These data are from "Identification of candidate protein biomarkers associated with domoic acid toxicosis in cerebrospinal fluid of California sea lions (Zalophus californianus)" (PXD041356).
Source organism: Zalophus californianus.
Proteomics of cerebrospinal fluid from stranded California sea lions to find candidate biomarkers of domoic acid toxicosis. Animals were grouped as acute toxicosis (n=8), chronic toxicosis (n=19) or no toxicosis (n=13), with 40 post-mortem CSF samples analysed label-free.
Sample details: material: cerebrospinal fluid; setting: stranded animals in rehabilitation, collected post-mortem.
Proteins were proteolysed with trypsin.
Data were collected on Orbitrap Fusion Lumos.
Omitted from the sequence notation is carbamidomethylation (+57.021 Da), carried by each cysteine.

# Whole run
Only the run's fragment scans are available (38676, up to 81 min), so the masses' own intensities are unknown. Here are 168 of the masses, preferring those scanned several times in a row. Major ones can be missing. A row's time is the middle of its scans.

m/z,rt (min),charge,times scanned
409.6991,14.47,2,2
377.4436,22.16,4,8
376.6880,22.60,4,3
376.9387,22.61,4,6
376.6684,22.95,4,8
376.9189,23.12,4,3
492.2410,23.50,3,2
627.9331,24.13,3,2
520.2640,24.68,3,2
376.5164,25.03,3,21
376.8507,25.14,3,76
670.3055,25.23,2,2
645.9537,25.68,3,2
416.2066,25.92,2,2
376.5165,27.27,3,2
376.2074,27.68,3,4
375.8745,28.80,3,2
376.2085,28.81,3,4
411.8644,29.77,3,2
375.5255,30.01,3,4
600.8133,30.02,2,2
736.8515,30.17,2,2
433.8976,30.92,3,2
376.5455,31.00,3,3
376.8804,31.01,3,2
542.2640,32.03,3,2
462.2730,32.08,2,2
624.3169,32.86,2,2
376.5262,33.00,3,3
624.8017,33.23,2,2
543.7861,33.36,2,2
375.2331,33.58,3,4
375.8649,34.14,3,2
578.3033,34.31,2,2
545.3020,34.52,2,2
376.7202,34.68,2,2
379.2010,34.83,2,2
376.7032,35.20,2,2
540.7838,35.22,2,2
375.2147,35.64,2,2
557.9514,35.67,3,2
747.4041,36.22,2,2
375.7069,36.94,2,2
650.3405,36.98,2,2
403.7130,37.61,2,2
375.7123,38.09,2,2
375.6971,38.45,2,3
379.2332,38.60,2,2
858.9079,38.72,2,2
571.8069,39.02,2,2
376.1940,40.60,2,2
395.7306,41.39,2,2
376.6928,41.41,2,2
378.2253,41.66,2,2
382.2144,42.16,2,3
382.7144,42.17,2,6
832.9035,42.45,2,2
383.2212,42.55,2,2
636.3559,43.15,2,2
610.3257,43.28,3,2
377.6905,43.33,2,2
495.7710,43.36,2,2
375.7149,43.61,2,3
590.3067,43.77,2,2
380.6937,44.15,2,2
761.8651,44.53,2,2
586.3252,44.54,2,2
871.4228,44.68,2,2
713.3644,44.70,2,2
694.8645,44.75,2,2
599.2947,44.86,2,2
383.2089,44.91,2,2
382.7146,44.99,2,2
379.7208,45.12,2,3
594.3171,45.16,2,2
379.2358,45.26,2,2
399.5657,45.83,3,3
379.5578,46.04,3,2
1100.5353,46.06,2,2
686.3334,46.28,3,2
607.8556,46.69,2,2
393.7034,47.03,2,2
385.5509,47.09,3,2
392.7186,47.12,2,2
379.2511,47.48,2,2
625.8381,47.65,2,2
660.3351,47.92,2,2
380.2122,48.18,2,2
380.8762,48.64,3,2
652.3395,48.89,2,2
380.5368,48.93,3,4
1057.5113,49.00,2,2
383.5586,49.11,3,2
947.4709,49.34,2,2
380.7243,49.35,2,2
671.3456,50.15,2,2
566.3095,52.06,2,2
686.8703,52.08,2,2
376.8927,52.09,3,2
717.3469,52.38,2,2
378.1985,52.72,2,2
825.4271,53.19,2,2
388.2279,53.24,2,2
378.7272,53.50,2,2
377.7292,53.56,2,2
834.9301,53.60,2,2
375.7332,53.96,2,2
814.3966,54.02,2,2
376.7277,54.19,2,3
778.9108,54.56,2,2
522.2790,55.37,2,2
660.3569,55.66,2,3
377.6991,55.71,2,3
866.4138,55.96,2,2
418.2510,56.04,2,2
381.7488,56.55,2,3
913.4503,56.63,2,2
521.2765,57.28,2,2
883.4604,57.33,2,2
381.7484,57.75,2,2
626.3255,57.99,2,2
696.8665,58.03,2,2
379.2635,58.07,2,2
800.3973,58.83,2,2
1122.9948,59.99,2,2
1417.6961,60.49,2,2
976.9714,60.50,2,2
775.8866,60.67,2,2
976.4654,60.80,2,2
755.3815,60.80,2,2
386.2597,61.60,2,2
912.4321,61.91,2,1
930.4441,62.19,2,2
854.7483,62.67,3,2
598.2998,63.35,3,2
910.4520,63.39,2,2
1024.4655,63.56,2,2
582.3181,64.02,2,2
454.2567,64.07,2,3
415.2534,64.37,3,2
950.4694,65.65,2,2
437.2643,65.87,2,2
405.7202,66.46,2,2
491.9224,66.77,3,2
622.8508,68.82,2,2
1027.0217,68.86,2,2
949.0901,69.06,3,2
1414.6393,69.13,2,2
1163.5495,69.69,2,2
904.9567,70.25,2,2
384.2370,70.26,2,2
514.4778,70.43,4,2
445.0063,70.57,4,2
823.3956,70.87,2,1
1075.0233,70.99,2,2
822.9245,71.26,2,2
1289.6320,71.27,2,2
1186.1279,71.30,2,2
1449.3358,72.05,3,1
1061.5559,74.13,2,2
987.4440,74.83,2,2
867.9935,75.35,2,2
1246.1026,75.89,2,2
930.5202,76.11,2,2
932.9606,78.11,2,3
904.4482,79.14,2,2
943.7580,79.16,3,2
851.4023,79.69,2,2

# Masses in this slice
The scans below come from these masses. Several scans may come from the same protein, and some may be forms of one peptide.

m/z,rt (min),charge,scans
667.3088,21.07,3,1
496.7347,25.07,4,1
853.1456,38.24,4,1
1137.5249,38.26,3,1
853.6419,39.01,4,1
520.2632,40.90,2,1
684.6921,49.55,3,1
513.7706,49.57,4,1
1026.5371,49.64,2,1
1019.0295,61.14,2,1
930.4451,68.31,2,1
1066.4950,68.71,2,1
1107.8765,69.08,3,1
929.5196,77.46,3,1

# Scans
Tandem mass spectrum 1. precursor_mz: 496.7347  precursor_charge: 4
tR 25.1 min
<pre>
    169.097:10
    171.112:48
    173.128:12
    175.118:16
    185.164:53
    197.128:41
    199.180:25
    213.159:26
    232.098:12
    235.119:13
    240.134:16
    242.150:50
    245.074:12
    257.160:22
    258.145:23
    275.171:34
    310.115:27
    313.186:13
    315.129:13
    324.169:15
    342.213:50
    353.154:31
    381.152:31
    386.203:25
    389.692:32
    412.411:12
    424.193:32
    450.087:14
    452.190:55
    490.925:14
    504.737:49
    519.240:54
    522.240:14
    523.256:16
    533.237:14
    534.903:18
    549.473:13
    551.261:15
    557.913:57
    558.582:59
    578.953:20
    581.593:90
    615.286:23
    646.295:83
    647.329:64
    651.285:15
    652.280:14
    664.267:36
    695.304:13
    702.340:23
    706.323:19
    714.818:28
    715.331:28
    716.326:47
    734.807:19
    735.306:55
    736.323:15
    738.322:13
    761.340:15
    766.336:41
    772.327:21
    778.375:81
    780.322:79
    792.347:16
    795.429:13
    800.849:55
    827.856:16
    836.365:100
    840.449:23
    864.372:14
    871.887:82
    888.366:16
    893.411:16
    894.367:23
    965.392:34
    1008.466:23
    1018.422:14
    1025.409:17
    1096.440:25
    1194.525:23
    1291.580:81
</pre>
Leading candidate: AAVAAGDHPADTEMKDEQK [firm]
Assigned peaks:
y2 275.171
y4 519.240
y5 647.329
y5^2 324.169
y6 778.375
y6^2 389.692
y8 1008.466
y8^2 504.737
y10 1194.525
y11 1291.580
y11^2 646.295
y12^2 714.818
y14^2 800.849
y15^2 836.365
y15^3 557.913
y16^2 871.887
y16^3 581.593
b3 242.150
b4 313.186
y2-H2O 257.160
y2-NH3 258.145
y3-H2O 386.203
y15-NH3^2 827.856
int PA 169.097
int AV 171.112
int HP 235.119
int DE 245.074
int GDH 310.115
int AAGD 315.129
int AGDH 381.152

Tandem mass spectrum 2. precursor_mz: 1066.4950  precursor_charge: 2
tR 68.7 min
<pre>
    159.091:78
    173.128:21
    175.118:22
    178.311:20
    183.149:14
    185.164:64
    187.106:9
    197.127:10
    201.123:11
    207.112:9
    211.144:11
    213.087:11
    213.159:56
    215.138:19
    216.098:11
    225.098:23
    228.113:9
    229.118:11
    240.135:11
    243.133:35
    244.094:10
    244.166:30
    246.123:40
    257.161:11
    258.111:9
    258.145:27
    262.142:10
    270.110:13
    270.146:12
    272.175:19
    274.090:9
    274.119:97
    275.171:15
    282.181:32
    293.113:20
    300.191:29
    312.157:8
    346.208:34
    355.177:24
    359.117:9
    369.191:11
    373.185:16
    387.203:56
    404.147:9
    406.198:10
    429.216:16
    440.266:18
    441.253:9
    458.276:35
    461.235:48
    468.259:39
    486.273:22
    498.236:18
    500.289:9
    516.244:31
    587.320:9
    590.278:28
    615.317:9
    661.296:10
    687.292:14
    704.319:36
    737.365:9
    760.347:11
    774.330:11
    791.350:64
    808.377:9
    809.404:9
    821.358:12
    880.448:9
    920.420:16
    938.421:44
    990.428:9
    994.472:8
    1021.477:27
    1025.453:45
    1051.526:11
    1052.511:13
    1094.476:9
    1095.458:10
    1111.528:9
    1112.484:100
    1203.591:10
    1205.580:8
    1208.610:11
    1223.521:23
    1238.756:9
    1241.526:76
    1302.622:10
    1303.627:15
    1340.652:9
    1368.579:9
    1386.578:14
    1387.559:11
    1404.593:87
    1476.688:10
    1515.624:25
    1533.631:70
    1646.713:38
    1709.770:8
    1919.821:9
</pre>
Leading candidate: IVSWLEYESSFSNEDAQK [firm]
Assigned peaks:
y2 275.171
y3 346.208
y4 461.235
y5 590.278
y6 704.319
y7 791.350
y8 938.421
y9 1025.453
y10 1112.484
y11 1241.526
y12 1404.593
y13 1533.631
y14 1646.713
y16 1919.821
b2 213.159
b3 300.191
b4 486.273
y2-H2O 257.161
y2-NH3 258.145
y6-NH3 687.292
y7-NH3 774.330
y10-H2O 1094.476
y10-NH3 1095.458
y11-H2O 1223.521
y12-H2O 1386.578
y12-NH3 1387.559
y13-H2O 1515.624
b3-H2O 282.181
b4-H2O 468.259
a2 185.164
a4 458.276
int VS 187.106
int LE-CO 215.138
int NE-CO 216.098
int LE 243.133
int NE 244.094
int SW-CO 246.123
int SW 274.119
int EY 293.113
int VSW-H2O 355.177
int NED 359.117
int SWL-H2O 369.191
int VSW 373.185
int SWL 387.203
int LEY 406.198
int WLE 429.216
int SWLE 516.244
imm W 159.091

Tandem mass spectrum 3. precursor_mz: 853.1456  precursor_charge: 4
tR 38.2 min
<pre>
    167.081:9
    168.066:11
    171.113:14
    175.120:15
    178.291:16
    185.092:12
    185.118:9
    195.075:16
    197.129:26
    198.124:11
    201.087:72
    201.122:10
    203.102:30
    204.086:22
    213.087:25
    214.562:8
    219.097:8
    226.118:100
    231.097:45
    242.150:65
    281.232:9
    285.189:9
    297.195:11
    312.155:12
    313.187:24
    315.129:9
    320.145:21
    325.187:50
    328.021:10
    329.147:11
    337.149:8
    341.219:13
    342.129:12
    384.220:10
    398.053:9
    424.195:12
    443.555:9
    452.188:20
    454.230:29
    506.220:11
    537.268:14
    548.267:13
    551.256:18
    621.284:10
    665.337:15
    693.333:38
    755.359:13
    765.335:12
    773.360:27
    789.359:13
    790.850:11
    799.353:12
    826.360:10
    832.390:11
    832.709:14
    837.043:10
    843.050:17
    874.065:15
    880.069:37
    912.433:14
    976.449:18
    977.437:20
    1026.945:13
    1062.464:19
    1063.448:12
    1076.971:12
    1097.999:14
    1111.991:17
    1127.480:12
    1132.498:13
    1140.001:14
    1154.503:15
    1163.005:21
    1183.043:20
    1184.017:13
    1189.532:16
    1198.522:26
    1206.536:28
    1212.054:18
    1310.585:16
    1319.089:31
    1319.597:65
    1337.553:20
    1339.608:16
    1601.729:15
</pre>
Leading candidate: AAVAAGDHPADTEMKDEQKNDVAGSQPQVETEA [firm]
Assigned peaks:
y2 219.097
y3 320.145
y5 548.267
y7 773.360
y24^2 1310.585
y24^3 874.065
b3 242.150
b4 313.187
b5 384.220
b8 693.333
b11 976.449
b13 1206.536
b14 1337.553
b16^2 790.850
b21^2 1097.999
b22^3 765.335
b23^2 1183.043
b25^3 837.043
b26^2 1319.089
y2-H2O 201.087
y7-H2O 755.359
a4 285.189
a8 665.337
int AAGD 315.129
int PQV 325.187
int NDV 329.147
int PQVE 454.230
b26^2+i 1319.597

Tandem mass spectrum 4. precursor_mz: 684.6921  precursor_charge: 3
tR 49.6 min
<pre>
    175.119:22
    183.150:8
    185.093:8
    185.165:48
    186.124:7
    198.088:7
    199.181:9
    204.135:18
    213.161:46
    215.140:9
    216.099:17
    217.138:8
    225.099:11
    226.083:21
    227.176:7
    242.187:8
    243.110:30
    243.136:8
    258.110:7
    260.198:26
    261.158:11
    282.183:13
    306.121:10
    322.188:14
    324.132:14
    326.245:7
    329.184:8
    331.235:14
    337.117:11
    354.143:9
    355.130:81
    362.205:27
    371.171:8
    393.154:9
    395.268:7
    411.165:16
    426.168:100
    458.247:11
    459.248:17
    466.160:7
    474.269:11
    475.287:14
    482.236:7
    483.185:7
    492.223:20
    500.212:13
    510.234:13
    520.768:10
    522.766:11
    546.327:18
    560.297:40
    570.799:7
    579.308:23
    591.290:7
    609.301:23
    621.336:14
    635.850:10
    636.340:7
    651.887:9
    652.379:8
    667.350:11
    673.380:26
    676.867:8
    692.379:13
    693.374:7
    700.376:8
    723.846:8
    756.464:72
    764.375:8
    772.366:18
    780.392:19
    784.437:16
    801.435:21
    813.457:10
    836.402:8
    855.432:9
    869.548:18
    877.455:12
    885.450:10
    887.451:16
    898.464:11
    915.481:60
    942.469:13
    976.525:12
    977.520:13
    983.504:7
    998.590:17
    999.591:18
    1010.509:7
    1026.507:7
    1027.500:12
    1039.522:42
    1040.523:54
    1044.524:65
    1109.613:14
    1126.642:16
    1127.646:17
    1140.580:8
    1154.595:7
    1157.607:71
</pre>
Leading candidate: GEHSVVYLKPSYAFGNVGK [good]
Assigned peaks:
y2 204.135
y5 474.269
y6 621.336
y7 692.379
y8 855.432
y9 942.469
y10 1039.522
b3 324.132
b4 411.165
b5 510.234
b6 609.301
b7 772.366
b8 885.450
y2-H2O 186.124
b3-H2O 306.121
b4-H2O 393.154
b5-H2O 492.223
b6-H2O 591.290
a5 482.236
y10+i 1040.523

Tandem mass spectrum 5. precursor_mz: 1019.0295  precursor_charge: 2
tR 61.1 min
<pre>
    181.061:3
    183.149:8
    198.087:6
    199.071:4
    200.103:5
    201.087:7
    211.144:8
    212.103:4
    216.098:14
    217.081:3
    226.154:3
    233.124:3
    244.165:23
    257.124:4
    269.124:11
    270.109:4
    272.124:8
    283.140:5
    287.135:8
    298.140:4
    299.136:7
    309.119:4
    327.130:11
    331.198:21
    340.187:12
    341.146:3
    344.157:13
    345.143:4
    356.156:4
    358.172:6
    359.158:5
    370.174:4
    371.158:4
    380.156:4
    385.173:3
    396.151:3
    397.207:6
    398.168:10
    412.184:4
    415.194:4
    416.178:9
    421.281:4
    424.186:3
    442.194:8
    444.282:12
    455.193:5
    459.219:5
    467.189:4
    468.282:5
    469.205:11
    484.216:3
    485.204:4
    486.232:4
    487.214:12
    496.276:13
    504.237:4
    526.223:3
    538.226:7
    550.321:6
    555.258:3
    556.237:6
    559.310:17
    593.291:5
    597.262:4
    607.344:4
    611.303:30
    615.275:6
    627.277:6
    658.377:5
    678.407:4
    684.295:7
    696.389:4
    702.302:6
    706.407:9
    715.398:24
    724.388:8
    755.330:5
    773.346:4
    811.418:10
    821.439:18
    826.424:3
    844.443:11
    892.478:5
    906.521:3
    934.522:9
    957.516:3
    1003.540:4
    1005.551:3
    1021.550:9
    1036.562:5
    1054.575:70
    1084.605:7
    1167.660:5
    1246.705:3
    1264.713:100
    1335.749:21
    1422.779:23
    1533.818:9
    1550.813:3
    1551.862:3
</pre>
Leading candidate: AAESGAQSAPLPLEGVDISPK [firm]
Assigned peaks:
y2 244.165
y3 331.198
y4 444.282
y5 559.310
y6 658.377
y7 715.398
y8 844.443
y9 957.516
y10 1054.575
y11 1167.660
y12 1264.713
y13 1335.749
y14 1422.779
b3 272.124
b4 359.158
b5 416.178
b6 487.214
b7 615.275
b8 702.302
b9 773.346
y2-H2O 226.154
y8-H2O 826.424
y10-H2O 1036.562
y12-H2O 1246.705
y15-NH3 1533.818
b4-H2O 341.146
b5-H2O 398.168
b6-H2O 469.205
b7-H2O 597.262
b8-H2O 684.295
b9-H2O 755.330
a6 459.219
int PL-CO 183.149
int QS-H2O 198.087
int ES-H2O 199.071
int AQ 200.103
int AE 201.087
int PL 211.144
int QS 216.098
int ES 217.081
int GAQ 257.124
int AQS-H2O 269.124
int AQS 287.135
int PLE 340.187
int SGAQ 344.157
int AESG 345.143
int AQSA 358.172
int PLEG 397.207
int PLPL 421.281
int PLEGV 496.276
int PLPLE 550.321
int PLPLEG 607.344
int PLEGVD 611.303

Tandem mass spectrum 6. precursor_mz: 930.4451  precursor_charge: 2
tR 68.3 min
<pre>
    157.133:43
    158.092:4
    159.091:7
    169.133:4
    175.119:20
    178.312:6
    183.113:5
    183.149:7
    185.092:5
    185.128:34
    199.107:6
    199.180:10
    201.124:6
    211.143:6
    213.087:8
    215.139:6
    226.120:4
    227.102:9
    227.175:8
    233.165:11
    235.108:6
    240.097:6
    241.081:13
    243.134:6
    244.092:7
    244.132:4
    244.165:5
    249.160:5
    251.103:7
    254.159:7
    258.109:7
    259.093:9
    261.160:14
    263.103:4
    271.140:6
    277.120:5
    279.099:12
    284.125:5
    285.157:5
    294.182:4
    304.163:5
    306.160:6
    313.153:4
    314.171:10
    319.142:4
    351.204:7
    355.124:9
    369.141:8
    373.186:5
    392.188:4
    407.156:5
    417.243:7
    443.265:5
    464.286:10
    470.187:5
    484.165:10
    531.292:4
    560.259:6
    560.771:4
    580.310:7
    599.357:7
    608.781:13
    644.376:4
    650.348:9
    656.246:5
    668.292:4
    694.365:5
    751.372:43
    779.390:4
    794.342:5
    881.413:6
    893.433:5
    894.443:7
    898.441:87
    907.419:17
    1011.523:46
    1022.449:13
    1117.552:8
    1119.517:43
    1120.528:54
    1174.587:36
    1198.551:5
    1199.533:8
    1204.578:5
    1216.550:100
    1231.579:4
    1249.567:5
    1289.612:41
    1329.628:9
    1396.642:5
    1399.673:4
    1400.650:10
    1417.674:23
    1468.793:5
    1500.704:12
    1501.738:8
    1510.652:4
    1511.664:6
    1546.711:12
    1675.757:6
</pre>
Leading candidate: ALEEQDYIFGNYIER [firm]
Assigned peaks:
y1 175.119
y2 304.163
y3 417.243
y4 580.310
y6 751.372
y7 898.441
y8 1011.523
y9 1174.587
y10 1289.612
y11 1417.674
y12 1546.711
y13 1675.757
b2 185.128
b3 314.171
y1-NH3 158.092
y7-NH3 881.413
y11-H2O 1399.673
y11-NH3 1400.650
b6-H2O 668.292
a2 157.133
int FGN 319.142
int QDY 407.156
Probable second peptide in the scan: ALYDFEPENEGELGFK [z=2] - y2 294.182, y3 351.204, y4 464.286, y6 650.348, y7 779.390, y8 893.433

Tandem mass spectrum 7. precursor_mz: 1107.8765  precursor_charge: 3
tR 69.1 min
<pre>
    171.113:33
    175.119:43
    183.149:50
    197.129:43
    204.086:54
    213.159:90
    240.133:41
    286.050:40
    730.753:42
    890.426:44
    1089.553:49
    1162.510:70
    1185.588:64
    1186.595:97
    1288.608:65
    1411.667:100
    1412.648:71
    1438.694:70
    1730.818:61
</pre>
Leading candidate: none found

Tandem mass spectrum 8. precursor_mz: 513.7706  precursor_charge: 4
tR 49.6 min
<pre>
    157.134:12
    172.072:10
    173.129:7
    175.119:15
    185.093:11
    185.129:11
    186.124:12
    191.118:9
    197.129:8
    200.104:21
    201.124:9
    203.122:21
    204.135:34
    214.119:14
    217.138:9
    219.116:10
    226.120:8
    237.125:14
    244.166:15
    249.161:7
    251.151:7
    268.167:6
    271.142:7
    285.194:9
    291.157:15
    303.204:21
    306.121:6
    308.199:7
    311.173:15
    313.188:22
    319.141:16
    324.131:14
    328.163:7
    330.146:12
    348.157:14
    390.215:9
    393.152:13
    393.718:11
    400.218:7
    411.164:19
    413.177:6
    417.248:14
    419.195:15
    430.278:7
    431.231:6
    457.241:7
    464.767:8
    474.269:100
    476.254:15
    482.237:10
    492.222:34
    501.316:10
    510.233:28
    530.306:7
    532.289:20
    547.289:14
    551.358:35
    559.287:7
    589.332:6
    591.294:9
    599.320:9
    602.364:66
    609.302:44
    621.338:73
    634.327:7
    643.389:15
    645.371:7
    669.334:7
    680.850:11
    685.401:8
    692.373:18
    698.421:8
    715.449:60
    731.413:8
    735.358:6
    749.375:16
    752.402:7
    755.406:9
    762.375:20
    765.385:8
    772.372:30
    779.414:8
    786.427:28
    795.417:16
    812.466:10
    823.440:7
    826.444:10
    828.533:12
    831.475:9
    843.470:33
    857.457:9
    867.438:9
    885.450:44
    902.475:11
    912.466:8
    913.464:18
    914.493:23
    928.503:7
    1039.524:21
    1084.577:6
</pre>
The same neutral mass as scan 4, at another charge and at about the same time. Recurring here: that scan's b6, b7, b8, y2, y5, y6, y7 and y10.
Leading candidate: GEHSVVYLKPSYAFGNVGK [firm]
Assigned peaks:
y2 204.135
y3 303.204
y4 417.248
y5 474.269
y6 621.338
y6^2 311.173
y7 692.373
y10 1039.524
b3 324.131
b4 411.164
b5 510.233
b6 609.302
b7 772.372
b8 885.450
b11^2 599.320
b12^2 680.850
y2-H2O 186.124
y3-H2O 285.194
y4-NH3 400.218
y5-NH3 457.241
b3-H2O 306.121
b4-H2O 393.152
b5-H2O 492.222
b6-H2O 591.294
b8-H2O 867.438
b10-NH3^2 547.289
a5 482.237
a8 857.457
int GNV 271.142
int KPS 313.188
int FGN 319.141
int GNVG 328.163
int PSY-H2O 330.146
int PSY 348.157
int PSYA 419.195
int KPSY 476.254

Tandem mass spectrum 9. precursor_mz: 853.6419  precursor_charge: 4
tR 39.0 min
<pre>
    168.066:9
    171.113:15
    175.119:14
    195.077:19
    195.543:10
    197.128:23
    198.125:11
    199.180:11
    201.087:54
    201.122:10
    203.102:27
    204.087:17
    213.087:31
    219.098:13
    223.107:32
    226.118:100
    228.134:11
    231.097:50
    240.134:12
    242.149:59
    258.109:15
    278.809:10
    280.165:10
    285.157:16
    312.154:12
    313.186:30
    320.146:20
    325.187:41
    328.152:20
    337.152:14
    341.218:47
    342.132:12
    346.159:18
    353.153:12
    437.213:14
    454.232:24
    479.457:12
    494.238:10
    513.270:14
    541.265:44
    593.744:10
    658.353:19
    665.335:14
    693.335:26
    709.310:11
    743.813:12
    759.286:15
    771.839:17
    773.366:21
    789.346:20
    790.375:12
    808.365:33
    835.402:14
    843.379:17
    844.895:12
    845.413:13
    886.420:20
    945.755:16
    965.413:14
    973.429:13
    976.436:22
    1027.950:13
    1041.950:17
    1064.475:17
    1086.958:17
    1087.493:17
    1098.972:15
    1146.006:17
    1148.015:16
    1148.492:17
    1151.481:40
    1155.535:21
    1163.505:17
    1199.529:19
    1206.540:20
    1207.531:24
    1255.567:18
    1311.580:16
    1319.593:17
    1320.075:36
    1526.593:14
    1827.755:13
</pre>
Leading candidate: AAVAAGDHPADTEMKDEQKN[Deamidated]DVAGSQPQVETEA with an M+1 precursor [fair] / AAVAAGDHPADTEMKDEQ[Deamidated]KNDVAGSQPQVETEA with an M+1 precursor [speculative]
Assigned peaks for the first candidate:
y2 219.098
y3 320.146
y7 773.366
y18^2 973.429
b3 242.149
b4 313.186
b8 693.335
b9 790.375
b11 976.436
b13 1206.540
b22^2 1148.015
b23^3 789.346
b24^3 808.365
b25^2 1255.567
b26^2 1319.593
y2-H2O 201.087
a8 665.335
int VAG 228.134
int PQV 325.187
int PQVE 454.232

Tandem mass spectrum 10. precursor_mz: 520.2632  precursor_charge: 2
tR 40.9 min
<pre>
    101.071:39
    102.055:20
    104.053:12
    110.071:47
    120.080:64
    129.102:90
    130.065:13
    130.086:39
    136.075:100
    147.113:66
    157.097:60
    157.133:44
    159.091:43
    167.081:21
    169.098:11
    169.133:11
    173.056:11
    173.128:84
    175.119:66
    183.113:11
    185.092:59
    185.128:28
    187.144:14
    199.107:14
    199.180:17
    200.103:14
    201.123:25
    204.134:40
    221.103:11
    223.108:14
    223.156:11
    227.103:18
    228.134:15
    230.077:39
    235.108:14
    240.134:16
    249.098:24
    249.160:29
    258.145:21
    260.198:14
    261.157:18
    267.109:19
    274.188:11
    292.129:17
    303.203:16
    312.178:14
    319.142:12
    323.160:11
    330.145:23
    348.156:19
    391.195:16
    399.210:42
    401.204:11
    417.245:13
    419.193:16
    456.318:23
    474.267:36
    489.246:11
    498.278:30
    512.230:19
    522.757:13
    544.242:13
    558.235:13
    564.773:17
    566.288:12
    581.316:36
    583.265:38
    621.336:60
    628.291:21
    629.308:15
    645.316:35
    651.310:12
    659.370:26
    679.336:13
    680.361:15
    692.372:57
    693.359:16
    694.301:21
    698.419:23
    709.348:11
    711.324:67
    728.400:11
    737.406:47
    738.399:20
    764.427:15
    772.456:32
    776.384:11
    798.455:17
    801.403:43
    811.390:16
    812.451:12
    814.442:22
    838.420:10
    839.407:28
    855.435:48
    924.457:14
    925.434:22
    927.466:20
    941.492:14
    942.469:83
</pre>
Compared with scan 8, the neutral mass is about 1012.54 Da lighter. The peaks in common include that scan's y2, y3, y4, y5, y6 and y7.
Leading candidate: PSYAFGNVGK [firm]
Assigned peaks:
y1 147.113
y2 204.134
y3 303.203
y4 417.245
y5 474.267
y6 621.336
y7 692.372
y8 855.435
y9 942.469
b2 185.092
b3 348.156
b4 419.193
y1-H2O 129.102
y1-NH3 130.086
y9-H2O 924.457
y9-NH3 925.434
b2-H2O 167.081
b3-H2O 330.145
a2 157.097
a4 391.195
int FGN 319.142
imm F 120.080
imm Y 136.075

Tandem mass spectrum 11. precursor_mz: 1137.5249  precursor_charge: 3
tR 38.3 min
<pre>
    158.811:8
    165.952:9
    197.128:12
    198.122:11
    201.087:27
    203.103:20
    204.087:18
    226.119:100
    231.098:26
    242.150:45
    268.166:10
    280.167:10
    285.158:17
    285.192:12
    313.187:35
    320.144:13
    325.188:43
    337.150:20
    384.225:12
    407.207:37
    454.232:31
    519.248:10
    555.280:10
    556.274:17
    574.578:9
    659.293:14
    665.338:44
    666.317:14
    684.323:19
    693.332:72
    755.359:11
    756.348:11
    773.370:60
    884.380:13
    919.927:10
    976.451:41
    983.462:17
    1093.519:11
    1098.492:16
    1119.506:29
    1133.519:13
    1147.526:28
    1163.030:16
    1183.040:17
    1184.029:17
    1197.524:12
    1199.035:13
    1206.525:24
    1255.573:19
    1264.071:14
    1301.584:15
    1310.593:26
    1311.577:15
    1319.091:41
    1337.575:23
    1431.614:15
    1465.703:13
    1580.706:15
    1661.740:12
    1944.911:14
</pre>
Leading candidate: AAVAAGDHPADTEMKDEQKNDVAGSQPQVETEA with an M+1 precursor [firm]
Assigned peaks:
y3 320.144
y7 773.370
y24^2 1310.593
b3 242.150
b4 313.187
b5 384.225
b7 556.274
b8 693.332
b11 976.451
b13 1206.525
b14 1337.575
b16 1580.706
b19^2 983.462
b22^2 1147.526
b23^2 1183.040
b26^2 1319.091
y2-H2O 201.087
y6-NH3 659.293
y7-H2O 755.359
y7-NH3 756.348
y20-H2O^2 1093.519
y24-H2O^2 1301.584
a4 285.192
a8 665.338
int QP-CO 198.122
int TE-CO 203.103
int QP 226.119
int TE 231.098
int PQV 325.188
int PQVE 454.232
int PQVET 555.280
int PQVETE 684.323

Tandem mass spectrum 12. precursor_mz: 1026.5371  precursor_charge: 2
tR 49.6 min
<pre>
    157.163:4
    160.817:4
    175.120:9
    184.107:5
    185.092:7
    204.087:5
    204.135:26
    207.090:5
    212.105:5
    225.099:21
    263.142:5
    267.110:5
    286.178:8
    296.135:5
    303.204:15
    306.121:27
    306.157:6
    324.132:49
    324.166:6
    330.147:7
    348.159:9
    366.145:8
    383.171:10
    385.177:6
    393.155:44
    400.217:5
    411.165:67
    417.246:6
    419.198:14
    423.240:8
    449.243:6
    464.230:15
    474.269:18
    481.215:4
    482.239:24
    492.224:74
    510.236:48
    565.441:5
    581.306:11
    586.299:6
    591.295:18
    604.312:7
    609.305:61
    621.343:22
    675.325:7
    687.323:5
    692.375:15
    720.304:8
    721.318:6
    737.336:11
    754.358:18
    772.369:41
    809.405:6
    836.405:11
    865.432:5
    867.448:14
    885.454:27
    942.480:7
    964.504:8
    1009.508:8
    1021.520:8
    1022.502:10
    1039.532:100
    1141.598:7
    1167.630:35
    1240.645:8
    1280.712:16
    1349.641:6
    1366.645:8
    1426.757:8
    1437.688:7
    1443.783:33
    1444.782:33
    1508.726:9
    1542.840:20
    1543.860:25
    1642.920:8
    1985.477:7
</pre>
Same neutral mass as scan 4, at another charge and at about the same time. The peaks in common include scan 4's b7, b8, y2, y5, y6, y7, y9 and y10.
Leading candidate: GEHSVVYLKPSYAFGNVGK [firm]
Assigned peaks:
y2 204.135
y3 303.204
y4 417.246
y5 474.269
y6 621.343
y7 692.375
y9 942.480
y10 1039.532
y11 1167.630
y12 1280.712
y13 1443.783
y14 1542.840
b3 324.132
b4 411.165
b5 510.236
b6 609.305
b7 772.369
b8 885.454
y3-NH3 286.178
y4-NH3 400.217
y6-NH3 604.312
y10-H2O 1021.520
y10-NH3 1022.502
y13-NH3 1426.757
b3-H2O 306.121
b4-H2O 393.155
b5-H2O 492.224
b6-H2O 591.295
b7-H2O 754.358
b8-H2O 867.448
b15-H2O^2 809.405
a3 296.135
a4 383.171
a5 482.239
a6 581.306
int PS 185.092
int HS-H2O 207.090
int HS 225.099
int VY 263.142
int EH 267.110
int PSY-H2O 330.147
int PSY 348.159
int PSYA 419.198
int HSVV 423.240
int SVVY 449.243
y13+i 1444.782

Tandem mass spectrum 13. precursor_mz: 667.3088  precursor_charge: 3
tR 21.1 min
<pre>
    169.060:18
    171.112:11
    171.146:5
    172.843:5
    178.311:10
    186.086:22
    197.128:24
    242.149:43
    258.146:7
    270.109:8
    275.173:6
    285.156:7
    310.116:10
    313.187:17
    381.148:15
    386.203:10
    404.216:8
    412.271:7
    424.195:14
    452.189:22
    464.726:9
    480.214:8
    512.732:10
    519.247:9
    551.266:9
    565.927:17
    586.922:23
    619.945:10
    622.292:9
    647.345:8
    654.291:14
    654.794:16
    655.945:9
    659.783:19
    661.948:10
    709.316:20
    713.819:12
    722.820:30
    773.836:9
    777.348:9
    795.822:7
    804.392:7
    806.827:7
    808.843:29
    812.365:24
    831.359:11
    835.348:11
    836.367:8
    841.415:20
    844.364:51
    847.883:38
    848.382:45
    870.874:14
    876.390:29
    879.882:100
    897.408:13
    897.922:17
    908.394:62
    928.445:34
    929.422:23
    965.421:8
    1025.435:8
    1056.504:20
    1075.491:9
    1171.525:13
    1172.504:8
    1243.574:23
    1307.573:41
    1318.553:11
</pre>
Compared with scan 1, this peptide measures about 15.99 Da heavier. Recurring here: that scan's b3, b4, y2 and y4. Moved by the same mass, divided by the ion's charge: that scan's y8^2 to 512.732, y11 to 1307.573, y11^2 to 654.291, y12^2 to 722.820, y14^2 to 808.843.
Leading candidate: AAVAAGDHPADTEM[Oxidation]KDEQK [firm]
Assigned peaks:
y2 275.173
y3 404.216
y4 519.247
y5 647.345
y8^2 512.732
y11 1307.573
y11^2 654.291
y12^2 722.820
y14^2 808.843
y15^2 844.364
y16^2 879.882
y16^3 586.922
y17^2 929.422
y17^3 619.945
b3 242.149
b4 313.187
y2-NH3 258.146
y3-H2O 386.203
y6-NH3 777.348
y9-CH4SO 1075.491
y11-CH4SO 1243.574
y11-CH4SO^2 622.292
y12-H2O^2 713.819
y15-CH4SO^2 812.365
y15-H2O^2 835.348
y16-CH4SO^2 847.883
y16-H2O^2 870.874
int GDH 310.116
y11^2+i 654.794
y16-CH4SO^2+i 848.382

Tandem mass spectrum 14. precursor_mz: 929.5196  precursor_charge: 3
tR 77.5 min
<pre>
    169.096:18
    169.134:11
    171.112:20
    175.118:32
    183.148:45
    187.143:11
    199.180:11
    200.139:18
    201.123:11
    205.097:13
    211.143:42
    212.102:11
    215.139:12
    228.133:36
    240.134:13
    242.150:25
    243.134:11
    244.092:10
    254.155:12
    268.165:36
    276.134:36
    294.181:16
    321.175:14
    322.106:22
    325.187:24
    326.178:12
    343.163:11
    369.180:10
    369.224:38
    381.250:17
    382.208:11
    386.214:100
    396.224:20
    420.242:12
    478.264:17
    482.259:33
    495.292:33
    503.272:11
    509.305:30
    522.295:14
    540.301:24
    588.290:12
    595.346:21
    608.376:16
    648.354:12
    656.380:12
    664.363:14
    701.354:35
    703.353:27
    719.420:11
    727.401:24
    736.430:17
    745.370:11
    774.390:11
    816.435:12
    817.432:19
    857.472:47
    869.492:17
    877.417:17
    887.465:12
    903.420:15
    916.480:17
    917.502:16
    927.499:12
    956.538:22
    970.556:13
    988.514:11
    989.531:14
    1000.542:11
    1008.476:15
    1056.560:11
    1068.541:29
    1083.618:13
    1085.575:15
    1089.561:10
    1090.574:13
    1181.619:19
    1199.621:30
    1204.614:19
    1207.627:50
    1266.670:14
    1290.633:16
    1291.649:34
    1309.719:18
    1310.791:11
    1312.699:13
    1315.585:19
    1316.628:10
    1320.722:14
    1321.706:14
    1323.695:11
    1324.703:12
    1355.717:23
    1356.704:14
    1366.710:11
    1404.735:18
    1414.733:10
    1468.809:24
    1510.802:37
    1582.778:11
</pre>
Leading candidate: LNPAVLQPILTDPTLNEVYVISTFK with an M+1 precursor [firm]
Assigned peaks:
y2 294.181
y4 482.259
y5 595.346
y7 857.472
y8 956.538
y9 1085.575
y10 1199.621
y11 1312.699
y13 1510.802
b2 228.133
b3 325.187
b4 396.224
b5 495.292
b6 608.376
b7 736.430
y7-H2O^2 420.242
y9-NH3 1068.541
y10-H2O 1181.619
y11-NH3^2 648.354
b5-NH3 478.264
b7-NH3 719.420
a2 200.139
int PAV 268.165
int NEV 343.163
int PAVL 381.250
int NPAV 382.208
int PAVLQ 509.305
int PILTD 540.301

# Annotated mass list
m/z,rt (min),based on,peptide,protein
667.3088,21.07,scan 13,AAVAAGDHPADTEM[Oxidation]KDEQK,FKBP4
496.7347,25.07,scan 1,AAVAAGDHPADTEMKDEQK,FKBP4
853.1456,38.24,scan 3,AAVAAGDHPADTEMKDEQKNDVAGSQPQVETEA,FKBP4
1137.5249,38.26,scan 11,AAVAAGDHPADTEMKDEQKNDVAGSQPQVETEA with an M+1 precursor,FKBP4
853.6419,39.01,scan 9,AAVAAGDHPADTEMKDEQKN[Deamidated]DVAGSQPQVETEA with an M+1 precursor (uncertain),FKBP4
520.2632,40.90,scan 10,PSYAFGNVGK,FKBP4
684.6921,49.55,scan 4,GEHSVVYLKPSYAFGNVGK,FKBP4
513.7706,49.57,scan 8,GEHSVVYLKPSYAFGNVGK,FKBP4
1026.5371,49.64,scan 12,GEHSVVYLKPSYAFGNVGK,FKBP4
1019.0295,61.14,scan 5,AAESGAQSAPLPLEGVDISPK,FKBP4
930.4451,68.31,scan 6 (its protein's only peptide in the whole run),ALEEQDYIFGNYIER,ITIH3 (rests on one peptide)
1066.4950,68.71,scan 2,IVSWLEYESSFSNEDAQK,FKBP4
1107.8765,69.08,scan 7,unassigned,-
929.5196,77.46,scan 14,LNPAVLQPILTDPTLNEVYVISTFK with an M+1 precursor,THBS4

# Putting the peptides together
- Scans 1, 2, 3, 4, 5, 8, 9, 10, 11, 12 and 13: 6 peptides of peptidylprolyl isomerase (FKBP4, A0A6J2CYV9). These scans cover residues 8-28, 214-232, 296-313 and 427-459 of its 459 residues.